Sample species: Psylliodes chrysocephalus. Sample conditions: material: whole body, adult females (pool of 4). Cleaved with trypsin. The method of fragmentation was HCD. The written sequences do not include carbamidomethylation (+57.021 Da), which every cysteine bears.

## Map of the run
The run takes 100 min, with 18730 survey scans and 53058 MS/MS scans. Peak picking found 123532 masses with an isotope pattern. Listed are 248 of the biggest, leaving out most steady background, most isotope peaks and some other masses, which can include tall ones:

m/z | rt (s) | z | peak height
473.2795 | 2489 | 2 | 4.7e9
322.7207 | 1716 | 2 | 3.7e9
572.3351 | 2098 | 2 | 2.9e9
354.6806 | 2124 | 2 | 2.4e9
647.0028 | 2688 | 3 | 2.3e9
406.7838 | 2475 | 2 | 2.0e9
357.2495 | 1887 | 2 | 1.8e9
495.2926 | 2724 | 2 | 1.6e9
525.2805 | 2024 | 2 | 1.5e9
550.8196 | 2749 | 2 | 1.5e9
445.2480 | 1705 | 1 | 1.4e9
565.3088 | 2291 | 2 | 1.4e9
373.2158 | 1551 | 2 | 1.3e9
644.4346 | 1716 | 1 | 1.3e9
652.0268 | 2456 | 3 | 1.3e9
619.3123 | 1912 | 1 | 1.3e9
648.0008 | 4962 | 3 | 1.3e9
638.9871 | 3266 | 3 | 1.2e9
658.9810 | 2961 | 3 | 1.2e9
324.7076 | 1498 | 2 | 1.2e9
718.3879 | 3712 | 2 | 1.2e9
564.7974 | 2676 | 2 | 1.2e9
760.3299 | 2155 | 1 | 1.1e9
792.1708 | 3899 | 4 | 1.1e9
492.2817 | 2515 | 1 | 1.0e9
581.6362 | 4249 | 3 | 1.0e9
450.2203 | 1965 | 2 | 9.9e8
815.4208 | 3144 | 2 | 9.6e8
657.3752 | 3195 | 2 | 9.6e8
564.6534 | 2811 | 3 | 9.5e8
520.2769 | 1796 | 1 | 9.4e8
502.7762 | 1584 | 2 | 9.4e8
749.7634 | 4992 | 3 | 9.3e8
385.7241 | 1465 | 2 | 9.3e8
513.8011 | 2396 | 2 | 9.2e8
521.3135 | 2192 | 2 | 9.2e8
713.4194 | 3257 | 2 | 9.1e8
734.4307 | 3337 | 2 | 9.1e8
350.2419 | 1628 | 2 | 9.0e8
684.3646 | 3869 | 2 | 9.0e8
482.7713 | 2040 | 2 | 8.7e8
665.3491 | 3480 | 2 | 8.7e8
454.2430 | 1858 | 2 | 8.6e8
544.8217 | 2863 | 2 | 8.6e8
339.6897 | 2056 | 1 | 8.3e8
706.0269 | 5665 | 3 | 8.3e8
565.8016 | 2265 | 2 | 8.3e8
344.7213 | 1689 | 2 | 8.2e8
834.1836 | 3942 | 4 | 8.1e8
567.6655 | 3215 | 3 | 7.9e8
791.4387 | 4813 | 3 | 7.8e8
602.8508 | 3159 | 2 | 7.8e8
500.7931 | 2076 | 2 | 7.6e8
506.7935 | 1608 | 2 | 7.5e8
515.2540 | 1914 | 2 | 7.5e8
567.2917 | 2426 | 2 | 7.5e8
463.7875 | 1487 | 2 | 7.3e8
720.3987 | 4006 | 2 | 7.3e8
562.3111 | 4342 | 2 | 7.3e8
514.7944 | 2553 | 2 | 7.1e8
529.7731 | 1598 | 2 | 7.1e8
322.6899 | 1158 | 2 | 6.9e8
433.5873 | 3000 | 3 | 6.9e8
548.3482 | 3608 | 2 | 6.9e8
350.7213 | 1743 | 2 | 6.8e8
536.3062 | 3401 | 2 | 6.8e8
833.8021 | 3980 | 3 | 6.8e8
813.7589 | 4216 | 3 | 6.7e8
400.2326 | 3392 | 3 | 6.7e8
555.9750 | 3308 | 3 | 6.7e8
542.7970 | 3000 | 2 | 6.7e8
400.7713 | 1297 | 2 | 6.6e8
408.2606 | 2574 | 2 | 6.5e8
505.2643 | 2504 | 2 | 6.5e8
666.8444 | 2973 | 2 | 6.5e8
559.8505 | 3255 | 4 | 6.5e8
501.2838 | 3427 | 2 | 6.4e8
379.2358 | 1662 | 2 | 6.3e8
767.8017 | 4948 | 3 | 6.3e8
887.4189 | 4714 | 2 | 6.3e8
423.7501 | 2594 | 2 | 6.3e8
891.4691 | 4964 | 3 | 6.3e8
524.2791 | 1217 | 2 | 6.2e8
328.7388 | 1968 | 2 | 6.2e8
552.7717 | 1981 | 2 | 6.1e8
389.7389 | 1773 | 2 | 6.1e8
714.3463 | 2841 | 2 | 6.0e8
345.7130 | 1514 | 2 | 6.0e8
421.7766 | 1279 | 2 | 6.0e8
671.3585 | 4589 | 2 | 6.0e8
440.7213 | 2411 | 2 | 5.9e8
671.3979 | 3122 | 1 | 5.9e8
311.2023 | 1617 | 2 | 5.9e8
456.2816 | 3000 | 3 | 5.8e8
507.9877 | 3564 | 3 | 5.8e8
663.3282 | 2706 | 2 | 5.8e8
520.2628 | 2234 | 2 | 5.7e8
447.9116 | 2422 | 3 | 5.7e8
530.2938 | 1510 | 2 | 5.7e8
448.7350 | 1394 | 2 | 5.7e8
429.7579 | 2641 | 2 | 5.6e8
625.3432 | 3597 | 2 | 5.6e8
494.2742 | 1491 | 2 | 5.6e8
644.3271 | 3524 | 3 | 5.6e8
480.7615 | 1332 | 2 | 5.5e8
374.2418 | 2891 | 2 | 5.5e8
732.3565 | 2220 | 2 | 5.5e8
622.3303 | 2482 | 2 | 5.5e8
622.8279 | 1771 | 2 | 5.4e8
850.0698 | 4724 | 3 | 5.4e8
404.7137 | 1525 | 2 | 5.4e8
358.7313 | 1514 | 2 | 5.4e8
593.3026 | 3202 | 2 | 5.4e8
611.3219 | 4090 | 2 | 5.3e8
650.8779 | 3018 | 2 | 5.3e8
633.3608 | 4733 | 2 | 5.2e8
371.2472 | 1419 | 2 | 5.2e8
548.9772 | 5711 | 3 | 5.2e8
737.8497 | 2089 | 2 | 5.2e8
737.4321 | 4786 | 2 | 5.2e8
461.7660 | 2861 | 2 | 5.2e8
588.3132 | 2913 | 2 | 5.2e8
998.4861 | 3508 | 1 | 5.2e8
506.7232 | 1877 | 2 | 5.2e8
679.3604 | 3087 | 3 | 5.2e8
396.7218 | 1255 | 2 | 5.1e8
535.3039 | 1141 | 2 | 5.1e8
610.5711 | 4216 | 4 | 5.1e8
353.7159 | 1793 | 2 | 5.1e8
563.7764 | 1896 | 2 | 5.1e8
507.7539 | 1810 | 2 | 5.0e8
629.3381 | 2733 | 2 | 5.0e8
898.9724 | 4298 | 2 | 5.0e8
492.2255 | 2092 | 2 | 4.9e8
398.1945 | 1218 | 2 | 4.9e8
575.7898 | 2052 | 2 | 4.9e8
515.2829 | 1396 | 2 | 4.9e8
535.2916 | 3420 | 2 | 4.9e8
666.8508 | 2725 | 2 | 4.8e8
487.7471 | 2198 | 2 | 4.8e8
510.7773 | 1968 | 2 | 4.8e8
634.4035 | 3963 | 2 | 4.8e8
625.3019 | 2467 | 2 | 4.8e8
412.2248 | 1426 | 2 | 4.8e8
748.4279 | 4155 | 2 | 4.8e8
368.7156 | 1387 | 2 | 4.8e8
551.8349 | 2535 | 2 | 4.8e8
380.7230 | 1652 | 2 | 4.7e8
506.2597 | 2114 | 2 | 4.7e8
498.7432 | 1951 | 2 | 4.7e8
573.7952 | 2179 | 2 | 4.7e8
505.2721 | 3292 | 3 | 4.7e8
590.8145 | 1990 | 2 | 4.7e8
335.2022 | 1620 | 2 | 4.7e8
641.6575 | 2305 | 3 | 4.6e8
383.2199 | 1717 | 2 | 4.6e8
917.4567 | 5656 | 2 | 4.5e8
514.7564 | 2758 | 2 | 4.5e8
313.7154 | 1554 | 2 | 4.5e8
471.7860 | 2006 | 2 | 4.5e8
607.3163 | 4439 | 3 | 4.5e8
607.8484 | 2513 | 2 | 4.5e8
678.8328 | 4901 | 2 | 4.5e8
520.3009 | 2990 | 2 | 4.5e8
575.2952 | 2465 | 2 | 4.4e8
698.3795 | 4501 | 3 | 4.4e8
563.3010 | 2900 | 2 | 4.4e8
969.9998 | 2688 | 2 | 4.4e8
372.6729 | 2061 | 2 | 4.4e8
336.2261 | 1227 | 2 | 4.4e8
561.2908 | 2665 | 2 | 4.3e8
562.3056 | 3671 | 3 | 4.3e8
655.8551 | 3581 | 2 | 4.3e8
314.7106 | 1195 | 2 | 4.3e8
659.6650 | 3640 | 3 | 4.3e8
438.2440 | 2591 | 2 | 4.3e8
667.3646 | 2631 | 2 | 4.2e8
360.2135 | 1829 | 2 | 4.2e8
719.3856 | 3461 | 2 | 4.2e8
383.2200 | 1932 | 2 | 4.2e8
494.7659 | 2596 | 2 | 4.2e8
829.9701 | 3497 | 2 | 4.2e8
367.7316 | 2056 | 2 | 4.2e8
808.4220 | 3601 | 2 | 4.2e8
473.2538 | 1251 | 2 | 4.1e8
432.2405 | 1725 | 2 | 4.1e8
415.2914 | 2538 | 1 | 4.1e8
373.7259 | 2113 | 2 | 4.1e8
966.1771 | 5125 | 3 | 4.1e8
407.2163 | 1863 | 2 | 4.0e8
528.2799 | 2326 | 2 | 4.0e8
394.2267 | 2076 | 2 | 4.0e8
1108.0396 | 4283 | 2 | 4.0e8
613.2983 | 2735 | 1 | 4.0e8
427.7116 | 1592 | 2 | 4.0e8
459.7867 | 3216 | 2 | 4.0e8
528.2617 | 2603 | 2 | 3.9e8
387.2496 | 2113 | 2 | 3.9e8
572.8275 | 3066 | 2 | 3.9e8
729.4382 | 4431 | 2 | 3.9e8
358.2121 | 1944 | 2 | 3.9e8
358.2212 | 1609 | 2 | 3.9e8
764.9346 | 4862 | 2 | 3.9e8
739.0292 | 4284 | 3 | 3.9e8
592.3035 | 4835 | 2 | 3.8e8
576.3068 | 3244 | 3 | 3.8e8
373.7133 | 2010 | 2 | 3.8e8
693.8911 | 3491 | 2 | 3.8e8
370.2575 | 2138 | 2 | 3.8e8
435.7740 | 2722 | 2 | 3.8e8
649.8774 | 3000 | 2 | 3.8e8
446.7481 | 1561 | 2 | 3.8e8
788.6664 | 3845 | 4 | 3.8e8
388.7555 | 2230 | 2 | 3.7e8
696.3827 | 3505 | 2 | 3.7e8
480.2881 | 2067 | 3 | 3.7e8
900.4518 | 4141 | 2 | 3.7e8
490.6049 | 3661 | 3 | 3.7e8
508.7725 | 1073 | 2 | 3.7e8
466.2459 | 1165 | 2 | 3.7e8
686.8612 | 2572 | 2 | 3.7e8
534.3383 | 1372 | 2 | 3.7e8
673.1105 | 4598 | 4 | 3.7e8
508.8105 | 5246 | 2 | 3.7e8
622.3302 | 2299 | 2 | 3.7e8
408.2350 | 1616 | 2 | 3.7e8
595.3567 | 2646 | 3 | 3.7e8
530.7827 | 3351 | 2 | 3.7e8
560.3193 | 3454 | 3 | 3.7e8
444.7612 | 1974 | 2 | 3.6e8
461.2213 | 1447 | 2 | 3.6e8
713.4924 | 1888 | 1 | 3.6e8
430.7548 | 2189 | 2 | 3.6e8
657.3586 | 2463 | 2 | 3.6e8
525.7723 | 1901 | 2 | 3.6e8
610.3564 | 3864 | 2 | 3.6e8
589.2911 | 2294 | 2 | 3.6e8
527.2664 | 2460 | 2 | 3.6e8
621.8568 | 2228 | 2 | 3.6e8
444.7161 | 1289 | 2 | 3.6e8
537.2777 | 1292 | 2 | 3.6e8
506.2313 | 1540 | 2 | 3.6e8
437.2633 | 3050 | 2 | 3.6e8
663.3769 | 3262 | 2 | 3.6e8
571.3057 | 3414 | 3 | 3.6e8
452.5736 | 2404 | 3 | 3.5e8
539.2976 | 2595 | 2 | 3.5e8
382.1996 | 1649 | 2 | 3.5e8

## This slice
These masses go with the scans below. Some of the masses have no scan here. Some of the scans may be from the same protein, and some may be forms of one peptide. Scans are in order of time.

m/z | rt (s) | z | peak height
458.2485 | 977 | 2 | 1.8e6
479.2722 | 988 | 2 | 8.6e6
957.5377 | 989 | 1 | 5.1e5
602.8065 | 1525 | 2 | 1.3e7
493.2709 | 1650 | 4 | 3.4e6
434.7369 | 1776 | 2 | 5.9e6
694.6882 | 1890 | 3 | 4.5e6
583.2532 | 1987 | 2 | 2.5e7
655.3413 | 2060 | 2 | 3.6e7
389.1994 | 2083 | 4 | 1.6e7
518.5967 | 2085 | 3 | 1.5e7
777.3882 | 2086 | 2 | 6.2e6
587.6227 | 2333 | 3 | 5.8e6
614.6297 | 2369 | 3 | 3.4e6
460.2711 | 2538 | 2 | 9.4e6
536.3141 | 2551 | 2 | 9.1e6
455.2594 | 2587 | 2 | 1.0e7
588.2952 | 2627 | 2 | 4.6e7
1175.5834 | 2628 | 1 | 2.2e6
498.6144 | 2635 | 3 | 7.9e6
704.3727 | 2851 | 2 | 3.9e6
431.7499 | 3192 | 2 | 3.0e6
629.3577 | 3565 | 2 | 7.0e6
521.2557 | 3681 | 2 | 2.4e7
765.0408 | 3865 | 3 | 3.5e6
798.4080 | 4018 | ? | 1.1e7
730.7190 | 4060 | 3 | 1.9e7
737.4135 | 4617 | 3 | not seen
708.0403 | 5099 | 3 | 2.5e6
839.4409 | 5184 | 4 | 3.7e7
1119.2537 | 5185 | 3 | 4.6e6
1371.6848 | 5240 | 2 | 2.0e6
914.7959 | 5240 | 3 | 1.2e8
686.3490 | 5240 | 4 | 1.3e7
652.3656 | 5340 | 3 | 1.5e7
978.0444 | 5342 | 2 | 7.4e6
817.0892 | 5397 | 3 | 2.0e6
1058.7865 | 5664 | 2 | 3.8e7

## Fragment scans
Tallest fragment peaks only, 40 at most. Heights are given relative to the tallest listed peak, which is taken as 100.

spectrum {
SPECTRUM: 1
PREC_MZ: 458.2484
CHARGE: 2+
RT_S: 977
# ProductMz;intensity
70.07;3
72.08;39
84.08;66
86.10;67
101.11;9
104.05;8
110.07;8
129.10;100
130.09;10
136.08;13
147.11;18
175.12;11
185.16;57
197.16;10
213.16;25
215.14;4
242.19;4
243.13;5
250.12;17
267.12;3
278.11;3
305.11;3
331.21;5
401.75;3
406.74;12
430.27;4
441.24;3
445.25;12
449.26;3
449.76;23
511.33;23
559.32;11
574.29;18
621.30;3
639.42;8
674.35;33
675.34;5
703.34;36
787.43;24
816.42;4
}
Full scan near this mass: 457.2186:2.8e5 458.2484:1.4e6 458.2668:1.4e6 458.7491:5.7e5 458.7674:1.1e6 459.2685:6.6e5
First choice: VLEEGNVR
How sure: 0.85
Annotated peaks: y1 +R at 175.12, y4 +GNV at 445.25, y5 +E at 574.29, y6 +E at 703.34, y7 +L at 816.42, b2 +VL at 213.16, a2 at 185.16, imm(V) at 72.08, imm(L/I) at 86.10

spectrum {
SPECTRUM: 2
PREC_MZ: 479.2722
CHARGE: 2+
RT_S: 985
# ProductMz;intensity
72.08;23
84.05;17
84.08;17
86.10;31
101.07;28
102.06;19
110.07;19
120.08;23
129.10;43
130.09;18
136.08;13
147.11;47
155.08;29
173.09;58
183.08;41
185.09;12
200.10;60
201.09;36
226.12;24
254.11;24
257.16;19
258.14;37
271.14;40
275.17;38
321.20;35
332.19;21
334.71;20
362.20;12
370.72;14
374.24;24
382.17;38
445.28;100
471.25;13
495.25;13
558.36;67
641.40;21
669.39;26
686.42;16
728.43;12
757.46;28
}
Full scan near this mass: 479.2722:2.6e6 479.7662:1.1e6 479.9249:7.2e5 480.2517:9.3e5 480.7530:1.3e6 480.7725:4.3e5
First choice: EAAQIAVQK
How sure: 0.99
Annotated peaks: y1 +K at 147.11, y2 +Q at 275.17, y3 +V at 374.24, y4 +A at 445.28, y5 +I at 558.36, y6 +Q at 686.42, y7 +A at 757.46, b2 +EA at 201.09, y1-H2O at 129.10, y1-NH3 at 130.09, y2-H2O at 257.16, y2-NH3 at 258.14, y6-NH3 at 669.39, y7-NH3++ at 370.72, b2-H2O at 183.08, b3-H2O at 254.11, b4-H2O at 382.17, b5-H2O at 495.25, a1 at 102.06, a2 at 173.09, internal AQ at 200.10, internal AAQ at 271.14, imm(V) at 72.08, imm(E-H2O) at 84.05, imm(K-NH3) at 84.08, imm(L/I) at 86.10, imm(Q) at 101.07

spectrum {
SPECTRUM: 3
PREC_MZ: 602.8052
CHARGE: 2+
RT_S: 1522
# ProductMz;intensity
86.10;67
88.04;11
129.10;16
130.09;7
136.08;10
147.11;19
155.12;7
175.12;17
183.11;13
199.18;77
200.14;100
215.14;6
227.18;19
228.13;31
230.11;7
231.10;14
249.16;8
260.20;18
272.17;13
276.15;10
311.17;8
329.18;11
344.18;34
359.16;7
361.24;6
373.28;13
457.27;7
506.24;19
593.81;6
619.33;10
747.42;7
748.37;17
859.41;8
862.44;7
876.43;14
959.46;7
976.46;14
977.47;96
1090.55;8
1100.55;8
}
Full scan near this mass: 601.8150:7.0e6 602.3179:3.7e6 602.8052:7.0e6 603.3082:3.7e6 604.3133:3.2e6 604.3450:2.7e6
First choice: NLTQEITEEK
How sure: 0.99
Annotated peaks: y1 +K at 147.11, y2 +E at 276.15, y4 +TE at 506.24, y5 +I at 619.33, y6 +E at 748.37, y7 +Q at 876.43, y8 +T at 977.47, b2 +NL at 228.13, b3 +T at 329.18, y1-H2O at 129.10, y1-NH3 at 130.09, y7-NH3 at 859.41, y8-H2O at 959.46, b3-H2O at 311.17, a2 at 200.14, internal LT at 215.14, internal TQ at 230.11, internal TE at 231.10, internal EIT at 344.18, internal TQE at 359.16, imm(L/I) at 86.10

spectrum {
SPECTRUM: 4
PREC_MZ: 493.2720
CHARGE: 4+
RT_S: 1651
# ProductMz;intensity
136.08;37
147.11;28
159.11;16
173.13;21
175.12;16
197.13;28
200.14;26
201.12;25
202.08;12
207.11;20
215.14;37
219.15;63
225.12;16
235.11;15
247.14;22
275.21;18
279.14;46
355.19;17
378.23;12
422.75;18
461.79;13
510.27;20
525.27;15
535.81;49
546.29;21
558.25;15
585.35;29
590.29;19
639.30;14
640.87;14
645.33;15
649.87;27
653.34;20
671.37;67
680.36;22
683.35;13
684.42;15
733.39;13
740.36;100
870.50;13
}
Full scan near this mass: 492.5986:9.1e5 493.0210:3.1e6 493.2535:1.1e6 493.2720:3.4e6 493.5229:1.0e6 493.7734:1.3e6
First choice: ELGGSNIEVSLAKPPSDKK via the M+1 peak
How sure: 0.90
Annotated peaks: y1 +K at 147.11, y2 +K at 275.21, y6 at 671.37, y8 +AK at 870.50, y10++ +SL at 535.81, y11++ +V at 585.35, y12++ +E at 649.87, b6 at 558.25, y12-H2O++ at 640.87, b2-H2O at 225.12, a2 at 215.14, internal GGS at 202.08, internal PPSDK at 525.27

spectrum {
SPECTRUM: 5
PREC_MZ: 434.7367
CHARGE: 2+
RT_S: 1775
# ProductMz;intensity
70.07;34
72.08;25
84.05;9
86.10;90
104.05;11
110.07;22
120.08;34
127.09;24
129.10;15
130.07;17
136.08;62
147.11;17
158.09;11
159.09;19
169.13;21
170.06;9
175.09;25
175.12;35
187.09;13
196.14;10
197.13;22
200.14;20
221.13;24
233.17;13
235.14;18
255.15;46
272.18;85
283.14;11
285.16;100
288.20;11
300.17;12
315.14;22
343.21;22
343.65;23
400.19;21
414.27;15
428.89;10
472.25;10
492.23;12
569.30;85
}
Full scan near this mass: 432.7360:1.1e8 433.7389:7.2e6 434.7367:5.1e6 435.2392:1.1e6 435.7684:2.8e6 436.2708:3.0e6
First choice: WLPEAPR
How sure: 0.99
Annotated peaks: y1 +R at 175.12, y3 +AP at 343.21, y4 +E at 472.25, y5 +P at 569.30, y5++ at 285.16, b2 +WL at 300.17, y1-NH3 at 158.09, imm(P) at 70.07, imm(E-H2O) at 84.05, imm(L/I) at 86.10, imm(W) at 159.09

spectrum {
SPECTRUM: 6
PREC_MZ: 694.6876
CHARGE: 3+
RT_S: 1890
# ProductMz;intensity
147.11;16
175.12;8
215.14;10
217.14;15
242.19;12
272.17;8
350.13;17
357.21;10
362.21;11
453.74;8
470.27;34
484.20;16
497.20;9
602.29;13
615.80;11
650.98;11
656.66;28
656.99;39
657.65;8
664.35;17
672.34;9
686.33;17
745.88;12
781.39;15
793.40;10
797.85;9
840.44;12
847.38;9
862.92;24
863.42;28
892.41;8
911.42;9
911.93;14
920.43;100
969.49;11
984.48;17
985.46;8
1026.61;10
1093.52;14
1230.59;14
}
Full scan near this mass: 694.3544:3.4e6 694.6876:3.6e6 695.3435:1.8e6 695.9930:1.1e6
First choice: IKDYAFIHFEDRDNAVK via the M+1 peak
How sure: 0.99
Annotated peaks: y1 +K at 147.11, y9 at 1093.52, y10 +H at 1230.59, y10++ at 615.80, y11++ +I at 672.34, y12++ +F at 745.88, y13++ +A at 781.39, y14++ +Y at 862.92, y15++ +D at 920.43, y16++ +K at 984.48, y16+++ at 656.66, b2 +IK at 242.19, b3 +D at 357.21, y15-H2O++ at 911.42, y15-NH3++ at 911.93, internal DYA at 350.13, internal DYAF at 497.20, y16+++ isotope at 656.99, y14++ isotope at 863.42

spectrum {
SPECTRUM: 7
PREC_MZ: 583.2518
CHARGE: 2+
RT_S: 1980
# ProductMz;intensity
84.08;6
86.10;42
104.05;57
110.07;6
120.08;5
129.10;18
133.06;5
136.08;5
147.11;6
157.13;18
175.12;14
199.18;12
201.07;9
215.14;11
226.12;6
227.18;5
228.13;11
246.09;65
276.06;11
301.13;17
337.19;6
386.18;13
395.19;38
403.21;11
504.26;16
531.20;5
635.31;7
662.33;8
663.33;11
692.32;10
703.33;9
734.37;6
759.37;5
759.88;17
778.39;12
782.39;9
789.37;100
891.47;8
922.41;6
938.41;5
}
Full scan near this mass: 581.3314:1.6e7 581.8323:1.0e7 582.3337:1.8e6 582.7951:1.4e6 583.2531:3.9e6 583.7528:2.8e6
First choice: GGMMPGTMPMR
How sure: 0.98
Annotated peaks: y1 +R at 175.12, y3 +PM at 403.21, y5 +TM at 635.31, y6 +G at 692.32, y7 +P at 789.37, y7++ at 395.19, b3 +GGM at 246.09, b6 +MPG at 531.20, y3-NH3 at 386.18, imm(M) at 104.05

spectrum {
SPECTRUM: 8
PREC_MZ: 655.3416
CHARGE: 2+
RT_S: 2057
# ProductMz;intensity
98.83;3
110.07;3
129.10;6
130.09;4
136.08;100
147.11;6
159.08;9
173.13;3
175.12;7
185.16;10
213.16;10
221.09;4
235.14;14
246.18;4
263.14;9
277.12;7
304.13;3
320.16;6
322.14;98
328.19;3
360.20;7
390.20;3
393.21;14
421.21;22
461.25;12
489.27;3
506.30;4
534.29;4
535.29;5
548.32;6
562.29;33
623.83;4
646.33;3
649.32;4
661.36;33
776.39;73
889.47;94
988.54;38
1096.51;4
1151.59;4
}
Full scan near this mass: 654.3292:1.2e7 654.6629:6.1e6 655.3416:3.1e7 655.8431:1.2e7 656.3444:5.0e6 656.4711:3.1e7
First choice: TGYVLDVTTGQR
How sure: 0.99
Annotated peaks: y1 +R at 175.12, y3 +GQ at 360.20, y4 +T at 461.25, y5 +T at 562.29, y6 +V at 661.36, y7 +D at 776.39, y8 +L at 889.47, y9 +V at 988.54, b2 +TG at 159.08, b3 +Y at 322.14, b4 +V at 421.21, b5 +L at 534.29, b6 +D at 649.32, b3-H2O at 304.13, a4 at 393.21, a5 at 506.30, parent-H2O++ at 646.33, internal VL-CO at 185.16, internal VL at 213.16, internal GY at 221.09, internal YV-CO at 235.14, internal YV at 263.14, internal GYV at 320.16, internal VLD at 328.19, imm(Y) at 136.08

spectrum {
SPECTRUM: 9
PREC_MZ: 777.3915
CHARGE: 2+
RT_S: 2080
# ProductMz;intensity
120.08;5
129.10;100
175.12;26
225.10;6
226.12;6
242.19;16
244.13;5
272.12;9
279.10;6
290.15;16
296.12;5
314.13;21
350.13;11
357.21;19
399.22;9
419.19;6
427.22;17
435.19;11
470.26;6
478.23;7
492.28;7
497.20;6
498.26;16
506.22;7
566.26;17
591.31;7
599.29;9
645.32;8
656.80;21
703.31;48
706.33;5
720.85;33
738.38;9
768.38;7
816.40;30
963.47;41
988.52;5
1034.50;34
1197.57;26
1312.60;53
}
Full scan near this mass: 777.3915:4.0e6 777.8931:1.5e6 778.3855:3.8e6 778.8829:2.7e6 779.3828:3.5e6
First choice: IKDYAFIHFEDR
How sure: 0.99
Annotated peaks: y1 +R at 175.12, y2 +D at 290.15, y3 +E at 419.19, y4 +F at 566.26, y5 +H at 703.31, y6 +I at 816.40, y7 +F at 963.47, y8 +A at 1034.50, y9 +Y at 1197.57, y9++ at 599.29, y10 +D at 1312.60, y10++ at 656.80, y11++ +K at 720.85, b2 +IK at 242.19, b3 +D at 357.21, b5 +YA at 591.31, b6 +F at 738.38, b8 +IH at 988.52, parent-H2O++ at 768.38, internal KD at 244.13, internal DY at 279.10, internal DYA at 350.13, internal KDYA at 478.23, internal DYAF at 497.20, imm(F) at 120.08

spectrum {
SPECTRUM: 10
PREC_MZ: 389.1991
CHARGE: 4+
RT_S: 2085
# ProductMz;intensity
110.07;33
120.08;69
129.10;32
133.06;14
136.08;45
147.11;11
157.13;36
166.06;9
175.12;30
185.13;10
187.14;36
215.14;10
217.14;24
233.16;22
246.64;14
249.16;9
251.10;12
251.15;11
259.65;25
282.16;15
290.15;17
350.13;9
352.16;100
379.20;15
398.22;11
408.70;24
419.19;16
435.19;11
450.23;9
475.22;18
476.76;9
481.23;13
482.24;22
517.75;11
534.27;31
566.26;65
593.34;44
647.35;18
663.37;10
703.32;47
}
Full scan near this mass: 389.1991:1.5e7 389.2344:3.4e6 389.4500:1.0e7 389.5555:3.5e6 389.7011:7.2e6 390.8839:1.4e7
The same neutral mass as scan 9, in a different charge state and at about the same time. Recurring here: scan 9's y1, y2, y3, y4 and y5.
First choice: IKDYAFIHFEDR
How sure: 0.99
Annotated peaks: y1 +R at 175.12, y2 +D at 290.15, y3 +E at 419.19, y4 +F at 566.26, y5 +H at 703.32, y5++ at 352.16, y6++ +I at 408.70, y7++ +F at 482.24, y8++ +A at 517.75, internal IH at 251.15, internal DYA at 350.13, internal FIH at 398.22, imm(H) at 110.07, imm(F) at 120.08, imm(Y) at 136.08

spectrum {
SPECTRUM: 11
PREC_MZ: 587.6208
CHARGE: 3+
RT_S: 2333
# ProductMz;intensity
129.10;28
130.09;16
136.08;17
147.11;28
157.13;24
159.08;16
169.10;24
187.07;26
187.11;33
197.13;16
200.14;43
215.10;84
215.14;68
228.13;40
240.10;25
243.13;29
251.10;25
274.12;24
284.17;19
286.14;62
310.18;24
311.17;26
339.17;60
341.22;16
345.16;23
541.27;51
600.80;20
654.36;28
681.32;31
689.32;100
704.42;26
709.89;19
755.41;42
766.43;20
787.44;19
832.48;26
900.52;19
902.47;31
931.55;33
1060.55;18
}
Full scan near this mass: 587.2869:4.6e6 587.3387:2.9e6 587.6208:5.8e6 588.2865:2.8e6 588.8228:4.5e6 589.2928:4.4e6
First choice: VDALGEDGTFTLGAEHK via the M+1 peak
How sure: 0.99
Annotated peaks: y1 +K at 147.11, y2 +H at 284.17, y5 +GAE at 541.27, y6 +L at 654.36, y7 +T at 755.41, y8 +F at 902.47, y10 +GT at 1060.55, y13++ +GED at 681.32, b2 +VD at 215.10, b3 +A at 286.14, y1-H2O at 129.10, y1-NH3 at 130.09, a2 at 187.11

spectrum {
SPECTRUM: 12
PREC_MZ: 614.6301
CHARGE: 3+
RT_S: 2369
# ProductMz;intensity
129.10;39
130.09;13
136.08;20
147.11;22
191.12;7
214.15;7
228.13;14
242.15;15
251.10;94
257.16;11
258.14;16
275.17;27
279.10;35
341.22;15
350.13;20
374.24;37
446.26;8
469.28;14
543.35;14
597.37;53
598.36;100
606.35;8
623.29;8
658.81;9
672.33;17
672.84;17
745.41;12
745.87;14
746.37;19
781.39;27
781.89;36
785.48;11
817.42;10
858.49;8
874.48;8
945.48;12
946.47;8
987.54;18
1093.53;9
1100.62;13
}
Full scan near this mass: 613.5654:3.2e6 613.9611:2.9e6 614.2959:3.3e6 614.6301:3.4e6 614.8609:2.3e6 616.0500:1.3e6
First choice: DYAFIHFEDRDNAVK via the M+2 peak
How sure: 0.99
Annotated peaks: y1 +K at 147.11, y7 at 817.42, y9 +FE at 1093.53, y12++ +FIH at 745.87, y13++ +A at 781.39, b2 +DY at 279.10, b3 +A at 350.13, y1-H2O at 129.10, y1-NH3 at 130.09, a2 at 251.10, imm(Y) at 136.08, y12++ isotope at 746.37, y13++ isotope at 781.89

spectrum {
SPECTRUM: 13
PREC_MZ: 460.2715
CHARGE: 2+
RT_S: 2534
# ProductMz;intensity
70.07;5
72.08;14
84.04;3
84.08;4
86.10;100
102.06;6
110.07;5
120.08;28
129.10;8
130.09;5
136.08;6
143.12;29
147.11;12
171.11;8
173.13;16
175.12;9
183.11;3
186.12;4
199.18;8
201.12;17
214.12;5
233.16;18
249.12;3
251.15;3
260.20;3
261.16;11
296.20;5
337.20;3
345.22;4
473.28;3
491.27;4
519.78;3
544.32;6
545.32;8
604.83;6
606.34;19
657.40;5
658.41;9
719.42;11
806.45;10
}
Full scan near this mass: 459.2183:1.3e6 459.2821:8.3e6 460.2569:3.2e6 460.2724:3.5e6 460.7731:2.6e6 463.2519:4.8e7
First choice: LSLFNAVR
How sure: 0.85
Annotated peaks: y1 +R at 175.12, y3 +AV at 345.22, y5 +FN at 606.34, y6 +L at 719.42, y7 +S at 806.45, b2 +LS at 201.12, b2-H2O at 183.11, b3-H2O at 296.20, a2 at 173.13, internal AV-CO at 143.12, internal AV at 171.11, internal LF-CO at 233.16, internal LF at 261.16, imm(V) at 72.08, imm(L/I) at 86.10, imm(F) at 120.08

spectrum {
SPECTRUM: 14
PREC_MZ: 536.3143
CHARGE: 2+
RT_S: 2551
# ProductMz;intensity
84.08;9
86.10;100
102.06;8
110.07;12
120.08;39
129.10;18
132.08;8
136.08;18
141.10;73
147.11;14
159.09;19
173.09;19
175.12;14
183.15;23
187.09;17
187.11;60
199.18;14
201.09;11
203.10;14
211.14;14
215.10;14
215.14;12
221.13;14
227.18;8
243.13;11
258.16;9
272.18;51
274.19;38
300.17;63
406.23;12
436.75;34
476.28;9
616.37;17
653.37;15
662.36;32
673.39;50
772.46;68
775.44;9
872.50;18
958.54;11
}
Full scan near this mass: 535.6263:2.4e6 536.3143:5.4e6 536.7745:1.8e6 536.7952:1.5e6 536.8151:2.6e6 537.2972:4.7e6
First choice: IWVGPLGTTK
How sure: 0.99
Annotated peaks: y1 +K at 147.11, y4 +GTT at 406.23, y6 +PL at 616.37, y7 +G at 673.39, y8 +V at 772.46, y9 +W at 958.54, b2 +IW at 300.17, y1-H2O at 129.10, a2 at 272.18, internal PL-CO at 183.15, internal TT at 203.10, internal PL at 211.14, imm(K-NH3) at 84.08, imm(L/I) at 86.10, imm(W) at 159.09

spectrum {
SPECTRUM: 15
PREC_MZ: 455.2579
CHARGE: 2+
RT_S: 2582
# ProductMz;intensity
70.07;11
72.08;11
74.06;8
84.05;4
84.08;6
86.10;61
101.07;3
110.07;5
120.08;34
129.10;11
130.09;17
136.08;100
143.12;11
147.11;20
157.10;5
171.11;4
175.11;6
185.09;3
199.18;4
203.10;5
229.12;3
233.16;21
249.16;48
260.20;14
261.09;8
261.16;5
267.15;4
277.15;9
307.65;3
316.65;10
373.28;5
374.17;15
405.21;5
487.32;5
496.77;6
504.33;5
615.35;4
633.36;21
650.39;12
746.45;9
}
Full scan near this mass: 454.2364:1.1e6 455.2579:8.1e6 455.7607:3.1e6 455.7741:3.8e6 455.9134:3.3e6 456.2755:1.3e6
First choice: YLEMIIK
How sure: 0.99
Annotated peaks: y1 +K at 147.11, y2 +I at 260.20, y3 +I at 373.28, y4 +M at 504.33, y5 +E at 633.36, y6 +L at 746.45, b2 +YL at 277.15, y1-H2O at 129.10, y1-NH3 at 130.09, y5-H2O at 615.35, a2 at 249.16, internal EM at 261.09, internal LEM at 374.17, imm(E-H2O) at 84.05, imm(K-NH3) at 84.08, imm(L/I) at 86.10, imm(Y) at 136.08

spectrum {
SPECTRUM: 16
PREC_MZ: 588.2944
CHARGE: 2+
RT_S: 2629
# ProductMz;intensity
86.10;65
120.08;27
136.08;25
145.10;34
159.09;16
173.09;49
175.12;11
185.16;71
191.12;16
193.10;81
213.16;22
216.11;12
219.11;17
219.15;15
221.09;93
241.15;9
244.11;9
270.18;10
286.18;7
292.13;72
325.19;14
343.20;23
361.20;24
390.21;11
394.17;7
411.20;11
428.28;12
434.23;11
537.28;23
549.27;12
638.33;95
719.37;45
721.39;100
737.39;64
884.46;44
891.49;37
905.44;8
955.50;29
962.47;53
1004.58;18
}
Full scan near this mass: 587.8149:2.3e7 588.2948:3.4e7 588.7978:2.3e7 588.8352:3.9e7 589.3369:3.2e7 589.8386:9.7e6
First choice: GYAFVTFTNR
How sure: 0.99
Annotated peaks: y1 +R at 175.12, y3 +TN at 390.21, y4 +F at 537.28, y5 +T at 638.33, y6 +V at 737.39, y7 +F at 884.46, y8 +A at 955.50, b2 +GY at 221.09, b3 +A at 292.13, a2 at 193.10, internal AF-CO at 191.12, internal AF at 219.11, imm(F) at 120.08, imm(Y) at 136.08
Likely also present: LVGWGIDTTGR (2+, m/z 587.82): b2 at 213.16, b3 at 270.18, y4 at 434.23, y5 at 549.27, y7 at 719.37, y8 at 905.44, y9 at 962.47

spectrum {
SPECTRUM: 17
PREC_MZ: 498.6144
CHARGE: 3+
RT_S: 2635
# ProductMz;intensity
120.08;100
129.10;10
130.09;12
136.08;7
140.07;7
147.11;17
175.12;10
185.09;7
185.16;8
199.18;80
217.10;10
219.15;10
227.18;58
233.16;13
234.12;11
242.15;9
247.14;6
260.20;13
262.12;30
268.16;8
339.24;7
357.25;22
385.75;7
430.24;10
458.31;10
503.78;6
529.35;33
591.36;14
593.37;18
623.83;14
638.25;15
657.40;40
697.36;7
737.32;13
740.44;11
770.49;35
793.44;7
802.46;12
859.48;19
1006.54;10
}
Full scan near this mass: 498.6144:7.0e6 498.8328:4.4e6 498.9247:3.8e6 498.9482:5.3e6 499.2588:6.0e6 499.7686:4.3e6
First choice: ILFNFGPNPHPIK
How sure: 0.99
Annotated peaks: y1 +K at 147.11, y2 +I at 260.20, y3 +P at 357.25, y5 +PH at 591.36, y7 +PN at 802.46, y8 +G at 859.48, y8++ at 430.24, y9 +F at 1006.54, y9++ at 503.78, b2 +IL at 227.18, y1-H2O at 129.10, y1-NH3 at 130.09, y3-H2O at 339.24, a2 at 199.18, internal FN-CO at 234.12, internal FN at 262.12, imm(F) at 120.08

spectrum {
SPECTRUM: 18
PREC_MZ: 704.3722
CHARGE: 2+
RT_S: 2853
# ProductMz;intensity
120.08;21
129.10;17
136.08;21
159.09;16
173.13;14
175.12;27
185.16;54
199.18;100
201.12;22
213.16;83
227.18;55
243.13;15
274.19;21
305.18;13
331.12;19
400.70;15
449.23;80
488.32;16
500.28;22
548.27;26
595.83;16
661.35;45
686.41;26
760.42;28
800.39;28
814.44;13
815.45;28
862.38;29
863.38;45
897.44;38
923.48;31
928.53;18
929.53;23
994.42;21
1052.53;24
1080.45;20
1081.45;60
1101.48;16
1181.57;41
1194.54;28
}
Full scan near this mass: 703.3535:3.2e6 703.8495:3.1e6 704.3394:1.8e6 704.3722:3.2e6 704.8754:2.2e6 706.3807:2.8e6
First choice: LLEEYVLNETGK
How sure: 0.99
Annotated peaks: y3 +TGK at 305.18, y5 +NE at 548.27, y6 +L at 661.35, y7 +V at 760.42, y8 +Y at 923.48, y9 +E at 1052.53, y10 +E at 1181.57, b2 +LL at 227.18, y1-H2O at 129.10, a2 at 199.18, imm(Y) at 136.08

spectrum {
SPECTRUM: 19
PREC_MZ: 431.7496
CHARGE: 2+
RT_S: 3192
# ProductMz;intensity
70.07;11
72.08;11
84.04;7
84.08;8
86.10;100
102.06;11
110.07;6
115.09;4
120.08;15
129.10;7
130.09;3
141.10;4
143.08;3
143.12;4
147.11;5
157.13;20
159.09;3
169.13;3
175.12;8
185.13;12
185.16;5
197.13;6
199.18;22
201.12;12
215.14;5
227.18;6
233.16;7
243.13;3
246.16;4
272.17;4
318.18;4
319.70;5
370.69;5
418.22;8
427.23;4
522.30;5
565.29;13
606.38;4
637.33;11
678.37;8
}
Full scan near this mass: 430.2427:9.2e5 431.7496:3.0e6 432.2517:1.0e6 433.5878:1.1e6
First choice: ALIFGWR
How sure: 0.65
Annotated peaks: y1 +R at 175.12, y3 +GW at 418.22, y4 +F at 565.29, y5 +I at 678.37, b2 +AL at 185.13, a2 at 157.13, internal LI-CO at 199.18, internal LI at 227.18, internal IFG at 318.18, imm(L/I) at 86.10, imm(F) at 120.08, imm(W) at 159.09

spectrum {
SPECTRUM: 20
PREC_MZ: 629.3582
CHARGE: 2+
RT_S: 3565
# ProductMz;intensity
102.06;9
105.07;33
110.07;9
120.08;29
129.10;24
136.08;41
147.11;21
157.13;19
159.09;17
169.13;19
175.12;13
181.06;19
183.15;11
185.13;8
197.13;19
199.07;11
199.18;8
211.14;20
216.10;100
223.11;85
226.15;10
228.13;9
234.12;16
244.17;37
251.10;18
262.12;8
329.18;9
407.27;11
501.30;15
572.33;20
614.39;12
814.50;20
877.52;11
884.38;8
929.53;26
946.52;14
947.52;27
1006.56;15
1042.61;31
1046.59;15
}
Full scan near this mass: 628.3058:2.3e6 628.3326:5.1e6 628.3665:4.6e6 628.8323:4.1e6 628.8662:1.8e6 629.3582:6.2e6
First choice: SQLDSLISGLPK
How sure: 0.99
Annotated peaks: y1 +K at 147.11, y2 +P at 244.17, y5 +SGL at 501.30, y6 +I at 614.39, y8 +SL at 814.50, y9 +D at 929.53, y10 +L at 1042.61, b2 +SQ at 216.10, b3 +L at 329.18, y1-H2O at 129.10, y2-H2O at 226.15, b2-NH3 at 199.07

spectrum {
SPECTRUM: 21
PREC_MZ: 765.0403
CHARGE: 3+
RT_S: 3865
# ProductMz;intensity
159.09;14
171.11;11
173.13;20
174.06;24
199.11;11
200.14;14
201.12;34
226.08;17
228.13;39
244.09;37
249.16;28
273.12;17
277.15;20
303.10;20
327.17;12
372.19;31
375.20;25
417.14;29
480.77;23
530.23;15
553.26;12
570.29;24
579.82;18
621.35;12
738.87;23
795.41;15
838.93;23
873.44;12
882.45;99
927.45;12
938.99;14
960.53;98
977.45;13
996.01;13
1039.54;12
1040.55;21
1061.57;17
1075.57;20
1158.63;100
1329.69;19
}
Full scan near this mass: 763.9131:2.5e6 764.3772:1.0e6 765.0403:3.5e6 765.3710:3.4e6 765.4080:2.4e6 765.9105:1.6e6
First choice: [+42.0106]-MENISSLSGVQKDELMDQVK
How sure: 0.90
Annotated peaks: y8 at 977.45, y13++ at 738.87, y14++ +L at 795.41, y15++ +S at 838.93, y16++ +S at 882.45, y17++ +I at 938.99, y18++ +N at 996.01, b1 +[+42.0106]-M at 174.06, b2 +E at 303.10, b3 +N at 417.14, b4 +I at 530.23, y16-H2O++ at 873.44
Likely also present: VTGNPTPEIFWLR (2+, m/z 765.41): b2 at 201.12, b4 at 372.19, b6 at 570.29, y4 at 621.35, y7 at 960.53, y8 at 1061.57, y9 at 1158.63, y11 at 1329.69

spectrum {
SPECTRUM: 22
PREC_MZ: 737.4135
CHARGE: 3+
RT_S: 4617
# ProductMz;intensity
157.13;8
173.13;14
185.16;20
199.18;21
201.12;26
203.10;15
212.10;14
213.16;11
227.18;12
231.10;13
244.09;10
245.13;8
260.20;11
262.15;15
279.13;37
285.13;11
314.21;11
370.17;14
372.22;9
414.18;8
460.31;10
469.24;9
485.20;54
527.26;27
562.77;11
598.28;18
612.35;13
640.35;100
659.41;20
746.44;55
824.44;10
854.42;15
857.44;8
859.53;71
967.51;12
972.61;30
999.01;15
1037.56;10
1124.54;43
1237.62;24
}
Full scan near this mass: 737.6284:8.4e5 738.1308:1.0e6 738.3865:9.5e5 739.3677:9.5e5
First choice: HFELLPSGQDLILSAQTVLK via the M+1 peak
How sure: 0.99
Annotated peaks: y2 +LK at 260.20, y4 +TV at 460.31, y6 +AQ at 659.41, y7 +S at 746.44, y8 +L at 859.53, y9 +I at 972.61, b2 +HF at 285.13, b3 +E at 414.18, b4 +L at 527.26, b5 +L at 640.35, b7 +PS at 824.44, b10 +GQD at 1124.54, b10++ at 562.77, b11 +L at 1237.62, a5 at 612.35, internal LS-CO at 173.13, internal VL-CO at 185.16, internal LL-CO at 199.18, internal LS at 201.12, internal VL at 213.16, internal LL at 227.18, internal QD at 244.09, internal ILS at 314.21, internal PSGQ at 370.17, internal PSGQD at 485.20, internal PSGQDL at 598.28

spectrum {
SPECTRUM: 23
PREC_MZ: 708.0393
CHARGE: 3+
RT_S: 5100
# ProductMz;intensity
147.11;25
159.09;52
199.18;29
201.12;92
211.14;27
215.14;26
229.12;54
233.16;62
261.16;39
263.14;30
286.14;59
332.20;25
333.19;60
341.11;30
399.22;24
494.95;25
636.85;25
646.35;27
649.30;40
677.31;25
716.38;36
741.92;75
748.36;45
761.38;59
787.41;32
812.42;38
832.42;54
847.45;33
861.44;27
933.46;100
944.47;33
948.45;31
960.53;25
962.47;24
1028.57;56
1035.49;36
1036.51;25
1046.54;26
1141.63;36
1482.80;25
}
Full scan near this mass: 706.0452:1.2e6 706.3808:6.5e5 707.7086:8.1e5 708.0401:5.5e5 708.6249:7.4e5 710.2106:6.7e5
First choice: FLSNWLGSGLLTADAEIWK via the M+1 peak
How sure: 0.98
Annotated peaks: y1 +K at 147.11, y2 +W at 333.19, y5 +AEI at 646.35, y6 +D at 761.38, y7 +A at 832.42, y8 +T at 933.46, y9 +L at 1046.54, b2 +FL at 261.16, b9 at 962.47, y10-H2O at 1141.63, b9-H2O at 944.47, a2 at 233.16, imm(W) at 159.09

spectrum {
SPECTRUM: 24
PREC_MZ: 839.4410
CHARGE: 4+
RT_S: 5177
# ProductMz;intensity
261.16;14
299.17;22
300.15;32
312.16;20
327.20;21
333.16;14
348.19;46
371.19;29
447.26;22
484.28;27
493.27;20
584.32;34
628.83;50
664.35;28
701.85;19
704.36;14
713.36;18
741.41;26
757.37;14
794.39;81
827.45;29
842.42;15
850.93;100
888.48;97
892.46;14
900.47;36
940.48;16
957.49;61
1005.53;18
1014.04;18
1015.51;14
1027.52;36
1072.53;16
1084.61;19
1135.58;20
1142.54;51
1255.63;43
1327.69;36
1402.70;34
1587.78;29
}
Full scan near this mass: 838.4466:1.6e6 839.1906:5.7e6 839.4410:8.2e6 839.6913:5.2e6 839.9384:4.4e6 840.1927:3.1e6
First choice: ALDALKEFPVDGALNVLGQFLDSNLEHVSNK via the M+1 peak
How sure: 0.99
Annotated peaks: y2 +NK at 261.16, y3 +S at 348.19, y4 +V at 447.26, y5 +H at 584.32, y6 +E at 713.36, y8 +NL at 940.48, y9 +S at 1027.52, y10 +D at 1142.54, y11 +L at 1255.63, y12 +F at 1402.70, y12++ at 701.85, y14 +GQ at 1587.78, y14++ at 794.39, y15++ +L at 850.93, y16++ +V at 900.47, y17++ +N at 957.49, y18++ +L at 1014.04, y21++ +DGA at 1135.58, b3 +ALD at 300.15, b4 +A at 371.19, b5 +L at 484.28, b7 +KE at 741.41, b8 +F at 888.48, b9++ +P at 493.27, b10 +V at 1084.61, b12++ +DG at 628.83, b13 +A at 1327.69, b13++ at 664.35, b16++ +LNV at 827.45, y15-NH3++ at 842.42, y18-NH3++ at 1005.53, internal ALN at 299.17, internal PVD at 312.16, internal LNV at 327.20, internal GQF at 333.16

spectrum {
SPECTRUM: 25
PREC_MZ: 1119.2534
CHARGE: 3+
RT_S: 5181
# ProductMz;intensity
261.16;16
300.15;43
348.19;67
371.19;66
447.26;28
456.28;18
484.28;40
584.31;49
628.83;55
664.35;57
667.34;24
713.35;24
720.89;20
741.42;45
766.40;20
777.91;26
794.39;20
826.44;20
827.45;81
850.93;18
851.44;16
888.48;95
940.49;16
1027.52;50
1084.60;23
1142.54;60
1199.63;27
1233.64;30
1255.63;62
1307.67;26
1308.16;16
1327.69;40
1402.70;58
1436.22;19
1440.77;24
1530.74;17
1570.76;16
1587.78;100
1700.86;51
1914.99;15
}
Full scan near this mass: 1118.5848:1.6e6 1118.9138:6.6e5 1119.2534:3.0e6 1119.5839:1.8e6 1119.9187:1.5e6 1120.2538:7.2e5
First choice: ALDALKEFPVDGALNVLGQFLDSNLEHVSNK via the M+2 peak
How sure: 0.99
Annotated peaks: y2 +NK at 261.16, y3 +S at 348.19, y4 +V at 447.26, y5 +H at 584.31, y6 +E at 713.35, y7 +L at 826.44, y8 +N at 940.49, y9 +S at 1027.52, y10 +D at 1142.54, y11 +L at 1255.63, y12 +F at 1402.70, y14 +GQ at 1587.78, y14++ at 794.39, y15 +L at 1700.86, y15++ at 850.93, y23++ at 1233.64, b3 +ALD at 300.15, b4 +A at 371.19, b5 +L at 484.28, b7 +KE at 741.42, b8 +F at 888.48, b10 +PV at 1084.60, b11 +D at 1199.63, b12++ +G at 628.83, b13 +A at 1327.69, b13++ at 664.35, b14 +L at 1440.77, b14++ at 720.89, b15++ +N at 777.91, b16++ +V at 827.45, y14-NH3 at 1570.76, a5 at 456.28

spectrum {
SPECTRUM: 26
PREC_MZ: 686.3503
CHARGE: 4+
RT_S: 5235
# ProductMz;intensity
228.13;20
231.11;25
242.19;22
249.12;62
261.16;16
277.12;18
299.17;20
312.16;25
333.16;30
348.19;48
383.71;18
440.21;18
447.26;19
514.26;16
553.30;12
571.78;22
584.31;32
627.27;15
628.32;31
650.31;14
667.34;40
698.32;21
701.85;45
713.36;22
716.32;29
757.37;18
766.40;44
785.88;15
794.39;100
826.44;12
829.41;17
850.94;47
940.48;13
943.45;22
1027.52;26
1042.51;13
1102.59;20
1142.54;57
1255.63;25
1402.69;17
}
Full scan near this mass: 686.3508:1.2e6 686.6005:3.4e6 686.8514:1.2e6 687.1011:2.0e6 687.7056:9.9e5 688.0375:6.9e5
First choice: EFPVDGALNVLGQFLDSNLEHVSNK
How sure: 0.99
Annotated peaks: y2 +NK at 261.16, y3 +S at 348.19, y4 +V at 447.26, y5 +H at 584.31, y6 +E at 713.36, y7 +L at 826.44, y8 +N at 940.48, y9 +S at 1027.52, y9++ at 514.26, y10 +D at 1142.54, y10++ at 571.78, y11 +L at 1255.63, y11++ at 628.32, y12 +F at 1402.69, y12++ at 701.85, y14++ +GQ at 794.39, y15++ +L at 850.94, b2 +EF at 277.12, b7 at 716.32, b8 +L at 829.41, b9 +N at 943.45, b10 +V at 1042.51, y14-NH3++ at 785.88, b6-H2O at 627.27, b7-H2O at 698.32, a2 at 249.12, internal LN at 228.13, internal ALN at 299.17, internal PVD at 312.16, internal GQF at 333.16, internal PVDGAL at 553.30

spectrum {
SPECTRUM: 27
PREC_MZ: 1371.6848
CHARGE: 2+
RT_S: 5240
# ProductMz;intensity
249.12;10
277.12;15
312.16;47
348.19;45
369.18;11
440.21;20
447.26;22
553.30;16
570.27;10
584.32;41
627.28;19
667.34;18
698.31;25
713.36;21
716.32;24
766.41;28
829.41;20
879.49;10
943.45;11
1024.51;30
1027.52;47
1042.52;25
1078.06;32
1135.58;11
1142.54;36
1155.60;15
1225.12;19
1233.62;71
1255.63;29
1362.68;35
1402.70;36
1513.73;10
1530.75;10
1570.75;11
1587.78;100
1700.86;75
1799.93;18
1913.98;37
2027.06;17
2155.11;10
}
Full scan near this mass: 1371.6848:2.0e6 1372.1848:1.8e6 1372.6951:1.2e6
Same neutral mass as scan 26, in a different charge state and at about the same time. Recurring here: scan 26's y3, y4, y5, y6, y9, y10, y11 and y12.
First choice: EFPVDGALNVLGQFLDSNLEHVSNK
How sure: 0.99
Annotated peaks: y3 +SNK at 348.19, y4 +V at 447.26, y5 +H at 584.32, y6 +E at 713.36, y9 +SNL at 1027.52, y10 +D at 1142.54, y11 +L at 1255.63, y12 +F at 1402.70, y13 +Q at 1530.75, y14 +G at 1587.78, y15 +L at 1700.86, y16 +V at 1799.93, y17 +N at 1913.98, y18 +L at 2027.06, y20 +GA at 2155.11, y20++ at 1078.06, y21++ +D at 1135.58, b2 +EF at 277.12, b7 at 716.32, b8 +L at 829.41, b9 +N at 943.45, b10 +V at 1042.52, b11 +L at 1155.60, y13-NH3 at 1513.73, y14-NH3 at 1570.75, y23-NH3++ at 1225.12, b6-H2O at 627.28, b7-H2O at 698.31, b10-H2O at 1024.51, a2 at 249.12, parent-H2O++ at 1362.68, internal PVD at 312.16, internal PVDG at 369.18, internal PVDGA at 440.21, internal PVDGAL at 553.30

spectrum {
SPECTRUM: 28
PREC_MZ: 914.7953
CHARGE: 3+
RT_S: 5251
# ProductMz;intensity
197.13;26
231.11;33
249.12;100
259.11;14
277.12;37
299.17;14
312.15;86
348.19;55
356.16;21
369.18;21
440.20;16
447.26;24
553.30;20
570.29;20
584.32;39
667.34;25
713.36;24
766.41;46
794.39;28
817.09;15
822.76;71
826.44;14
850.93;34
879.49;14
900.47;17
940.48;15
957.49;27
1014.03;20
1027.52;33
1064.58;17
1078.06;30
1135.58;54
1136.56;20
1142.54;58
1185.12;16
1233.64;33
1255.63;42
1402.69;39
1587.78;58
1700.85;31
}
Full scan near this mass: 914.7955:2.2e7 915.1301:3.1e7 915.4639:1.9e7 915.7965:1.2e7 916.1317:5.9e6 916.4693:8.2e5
The same neutral mass as scan 26, in a different charge state and at about the same time. Recurring here: scan 26's y7, y8, y9, y10, y11, y12, y14++ and y15++.
First choice: EFPVDGALNVLGQFLDSNLEHVSNK
How sure: 0.99
Annotated peaks: y3 +SNK at 348.19, y4 +V at 447.26, y5 +H at 584.32, y6 +E at 713.36, y7 +L at 826.44, y8 +N at 940.48, y9 +S at 1027.52, y10 +D at 1142.54, y11 +L at 1255.63, y12 +F at 1402.69, y14 +GQ at 1587.78, y14++ at 794.39, y15 +L at 1700.85, y15++ at 850.93, y16++ +V at 900.47, y17++ +N at 957.49, y18++ +L at 1014.03, y20++ +GA at 1078.06, y21++ +D at 1135.58, y22++ +V at 1185.12, y23++ +P at 1233.64, y23+++ at 822.76, b2 +EF at 277.12, b2-H2O at 259.11, b3-H2O at 356.16, a2 at 249.12, internal PV at 197.13, internal ALN at 299.17, internal PVD at 312.15, internal PVDG at 369.18, internal PVDGAL at 553.30

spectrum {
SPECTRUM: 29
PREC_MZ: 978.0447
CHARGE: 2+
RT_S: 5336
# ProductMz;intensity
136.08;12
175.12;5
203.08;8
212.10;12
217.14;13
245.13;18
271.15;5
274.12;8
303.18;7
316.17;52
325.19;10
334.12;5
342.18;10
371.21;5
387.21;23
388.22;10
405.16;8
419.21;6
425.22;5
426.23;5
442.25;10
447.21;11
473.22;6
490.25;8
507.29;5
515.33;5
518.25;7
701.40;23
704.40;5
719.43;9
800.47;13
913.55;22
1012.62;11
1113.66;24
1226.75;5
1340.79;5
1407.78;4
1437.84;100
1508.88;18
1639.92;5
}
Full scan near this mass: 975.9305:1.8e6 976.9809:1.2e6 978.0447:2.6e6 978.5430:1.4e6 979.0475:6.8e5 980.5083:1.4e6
First choice: MLAMAPNLTVLVGELVGAR
How sure: 0.99
Annotated peaks: y1 +R at 175.12, y3 +GA at 303.18, y5 +LV at 515.33, y7 +GE at 701.40, y8 +V at 800.47, y9 +L at 913.55, y10 +V at 1012.62, y11 +T at 1113.66, y12 +L at 1226.75, y13 +N at 1340.79, y14 +P at 1437.84, y14++ at 719.43, y15 +A at 1508.88, y16 +M at 1639.92, b2 +ML at 245.13, b3 +A at 316.17, b4 +M at 447.21, b5 +A at 518.25, a2 at 217.14, a4 at 419.21, a5 at 490.25, internal AM at 203.08, internal PN at 212.10, internal AMA at 274.12, internal PNL at 325.19, internal LAMA at 387.21, internal PNLT at 426.23

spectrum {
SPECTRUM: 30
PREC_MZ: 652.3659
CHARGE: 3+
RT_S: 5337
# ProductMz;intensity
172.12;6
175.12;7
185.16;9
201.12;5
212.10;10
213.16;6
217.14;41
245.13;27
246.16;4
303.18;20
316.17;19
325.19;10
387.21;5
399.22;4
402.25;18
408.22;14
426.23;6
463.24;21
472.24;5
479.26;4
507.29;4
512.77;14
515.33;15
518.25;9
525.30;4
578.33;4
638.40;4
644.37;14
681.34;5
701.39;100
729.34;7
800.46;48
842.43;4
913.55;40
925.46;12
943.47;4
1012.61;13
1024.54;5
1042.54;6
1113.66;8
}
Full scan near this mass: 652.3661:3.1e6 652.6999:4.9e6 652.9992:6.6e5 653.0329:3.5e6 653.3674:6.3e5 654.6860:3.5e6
Same neutral mass as scan 29, at another charge and at about the same time. Recurring here: scan 29's y1, y3, y5, y7, y8, y9, y10 and y11.
First choice: MLAMAPNLTVLVGELVGAR
How sure: 0.99
Annotated peaks: y1 +R at 175.12, y2 +A at 246.16, y3 +G at 303.18, y4 +V at 402.25, y5 +L at 515.33, y6 +E at 644.37, y7 +G at 701.39, y8 +V at 800.46, y9 +L at 913.55, y10 +V at 1012.61, y11 +T at 1113.66, b2 +ML at 245.13, b3 +A at 316.17, b5 +MA at 518.25, b7 +PN at 729.34, b8 +L at 842.43, b9 +T at 943.47, b10 +V at 1042.54, b9-H2O at 925.46, b10-H2O at 1024.54, a2 at 217.14, internal VL-CO at 185.16, internal TV at 201.12, internal PN at 212.10, internal VL at 213.16, internal PNL at 325.19, internal LAMA at 387.21, internal LVGE at 399.22, internal PNLT at 426.23, internal PNLTV at 525.30

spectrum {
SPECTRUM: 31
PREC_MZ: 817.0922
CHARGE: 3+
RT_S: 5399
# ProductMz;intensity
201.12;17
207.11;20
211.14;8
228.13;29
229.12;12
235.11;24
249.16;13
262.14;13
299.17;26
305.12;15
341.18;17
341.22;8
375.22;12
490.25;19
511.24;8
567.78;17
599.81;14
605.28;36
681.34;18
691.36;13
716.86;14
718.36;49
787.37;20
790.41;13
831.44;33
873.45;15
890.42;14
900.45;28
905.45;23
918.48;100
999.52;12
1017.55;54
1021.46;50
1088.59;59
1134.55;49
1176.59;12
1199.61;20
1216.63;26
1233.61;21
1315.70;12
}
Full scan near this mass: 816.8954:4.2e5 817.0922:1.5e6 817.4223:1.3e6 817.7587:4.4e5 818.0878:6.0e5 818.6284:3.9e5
First choice: FSPDKVDTMIVQAVSLLDDLDK
How sure: 0.99
Annotated peaks: y2 +DK at 262.14, y3 +L at 375.22, y4 +D at 490.25, y5 +D at 605.28, y6 +L at 718.36, y7 +L at 831.44, y8 +S at 918.48, y9 +V at 1017.55, y10 +A at 1088.59, y11 +Q at 1216.63, y12 +V at 1315.70, b2 +FS at 235.11, b8 at 890.42, b9 +M at 1021.46, b9++ at 511.24, b10 +I at 1134.55, b10++ at 567.78, b11 +V at 1233.61, b12++ +Q at 681.34, b13++ +A at 716.86, y9-H2O at 999.52, y11-NH3 at 1199.61, y11-H2O++ at 599.81, a2 at 207.11, internal SL at 201.12, internal VQ at 228.13, internal LD at 229.12, internal VQA at 299.17, internal PDK at 341.18

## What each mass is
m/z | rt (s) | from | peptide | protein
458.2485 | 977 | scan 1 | VLEEGNVR | Nucleolar protein 58 (A0A9P0CII8)
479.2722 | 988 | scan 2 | EAAQIAVQK | RRM domain-containing protein (A0A9P0G2U8)
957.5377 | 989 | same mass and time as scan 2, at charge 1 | EAAQIAVQK | RRM domain-containing protein (A0A9P0G2U8)
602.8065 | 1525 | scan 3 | NLTQEITEEK | RRM domain-containing protein (A0A9P0G2U8)
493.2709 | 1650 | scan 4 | ELGGSNIEVSLAKPPSDKK via the M+1 peak | RRM domain-containing protein (A0A9P0G2U8)
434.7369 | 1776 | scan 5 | WLPEAPR | Cytochrome P450 (A0A9P0CYY6)
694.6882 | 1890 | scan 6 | IKDYAFIHFEDRDNAVK via the M+1 peak | RRM domain-containing protein (A0A9P0G2U8)
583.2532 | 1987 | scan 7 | GGMMPGTMPMR | RRM domain-containing protein (A0A9P0G2U8)
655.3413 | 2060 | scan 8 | TGYVLDVTTGQR | RRM domain-containing protein (A0A9P0G2U8)
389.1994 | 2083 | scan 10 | IKDYAFIHFEDR | RRM domain-containing protein (A0A9P0G2U8)
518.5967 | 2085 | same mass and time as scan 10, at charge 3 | IKDYAFIHFEDR | RRM domain-containing protein (A0A9P0G2U8)
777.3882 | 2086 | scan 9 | IKDYAFIHFEDR | RRM domain-containing protein (A0A9P0G2U8)
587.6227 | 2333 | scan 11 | VDALGEDGTFTLGAEHK via the M+1 peak | Nucleolar protein 58 (A0A9P0CII8)
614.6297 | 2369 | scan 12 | DYAFIHFEDRDNAVK via the M+2 peak | RRM domain-containing protein (A0A9P0G2U8)
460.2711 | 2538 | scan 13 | LSLFNAVR | Transglutaminase-like domain-containing protein (A0A9P0CU23)
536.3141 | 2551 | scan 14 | IWVGPLGTTK | Transglutaminase-like domain-containing protein (A0A9P0CU23)
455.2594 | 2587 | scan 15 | YLEMIIK | Cytochrome P450 (A0A9P0CYY6)
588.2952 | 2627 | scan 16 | GYAFVTFTNR | RRM domain-containing protein (A0A9P0G2U8)
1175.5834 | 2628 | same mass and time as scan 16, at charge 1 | GYAFVTFTNR | RRM domain-containing protein (A0A9P0G2U8)
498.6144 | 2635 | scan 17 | ILFNFGPNPHPIK | Transglutaminase-like domain-containing protein (A0A9P0CU23)
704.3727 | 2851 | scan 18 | LLEEYVLNETGK | Transglutaminase-like domain-containing protein (A0A9P0CU23)
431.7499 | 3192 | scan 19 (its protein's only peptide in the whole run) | ALIFGWR (uncertain) | Pentraxin (PTX) domain-containing protein (A0A9P0DCM6), if the peptide is right (rests on one peptide)
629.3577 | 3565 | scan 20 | SQLDSLISGLPK | Nucleolar protein 58 (A0A9P0CII8)
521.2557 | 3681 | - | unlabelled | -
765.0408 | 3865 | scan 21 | [+42.0106]-MENISSLSGVQKDELMDQVK | Mitochondrial import inner membrane translocase subunit (A0A9P0CXS5)
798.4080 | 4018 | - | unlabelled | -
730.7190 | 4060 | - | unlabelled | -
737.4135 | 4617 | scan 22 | HFELLPSGQDLILSAQTVLK via the M+1 peak | Cytochrome P450 (A0A9P0CYY6)
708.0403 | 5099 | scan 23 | FLSNWLGSGLLTADAEIWK via the M+1 peak | Cytochrome P450 (A0A9P0CYY6)
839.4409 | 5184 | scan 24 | ALDALKEFPVDGALNVLGQFLDSNLEHVSNK via the M+1 peak | RRM domain-containing protein (A0A9P0G2U8)
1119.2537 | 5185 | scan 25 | ALDALKEFPVDGALNVLGQFLDSNLEHVSNK via the M+2 peak | RRM domain-containing protein (A0A9P0G2U8)
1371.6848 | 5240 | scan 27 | EFPVDGALNVLGQFLDSNLEHVSNK | RRM domain-containing protein (A0A9P0G2U8)
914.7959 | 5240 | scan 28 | EFPVDGALNVLGQFLDSNLEHVSNK | RRM domain-containing protein (A0A9P0G2U8)
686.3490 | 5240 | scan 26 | EFPVDGALNVLGQFLDSNLEHVSNK | RRM domain-containing protein (A0A9P0G2U8)
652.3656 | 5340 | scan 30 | MLAMAPNLTVLVGELVGAR | Nucleolar protein 58 (A0A9P0CII8)
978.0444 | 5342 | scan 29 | MLAMAPNLTVLVGELVGAR | Nucleolar protein 58 (A0A9P0CII8)
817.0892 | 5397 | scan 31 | FSPDKVDTMIVQAVSLLDDLDK | Nucleolar protein 58 (A0A9P0CII8)
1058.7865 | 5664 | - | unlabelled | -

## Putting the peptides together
- Scans 1, 11, 20, 29, 30 and 31: 5 peptides of Nucleolar protein 58 (PSYICH_LOCUS3158, A0A9P0CII8). These scans cover residues 122-133, 154-175, 280-298, 373-389 and 398-405 of its 567 residues.
- Scans 2, 3, 4, 6, 7, 8, 9, 10, 12, 16, 24, 25, 26, 27 and 28: 11 peptides of RRM domain-containing protein (PSYICH_LOCUS1090, A0A9P0G2U8). These scans cover residues 59-89, 137-148, 208-226, 348-357, 374-390, 399-417 and 438-448 of its 651 residues.
- Scans 5, 15, 22 and 23: 4 peptides of Cytochrome P450 (PSYICH_LOCUS8502, A0A9P0CYY6). These scans cover residues 32-38, 105-123, 360-366 and 466-485 of its 501 residues.
- Scans 13, 14, 17 and 18: 4 peptides of Transglutaminase-like domain-containing protein (PSYICH_LOCUS6504, A0A9P0CU23). These scans cover residues 63-75, 169-190 and 474-481 of its 713 residues.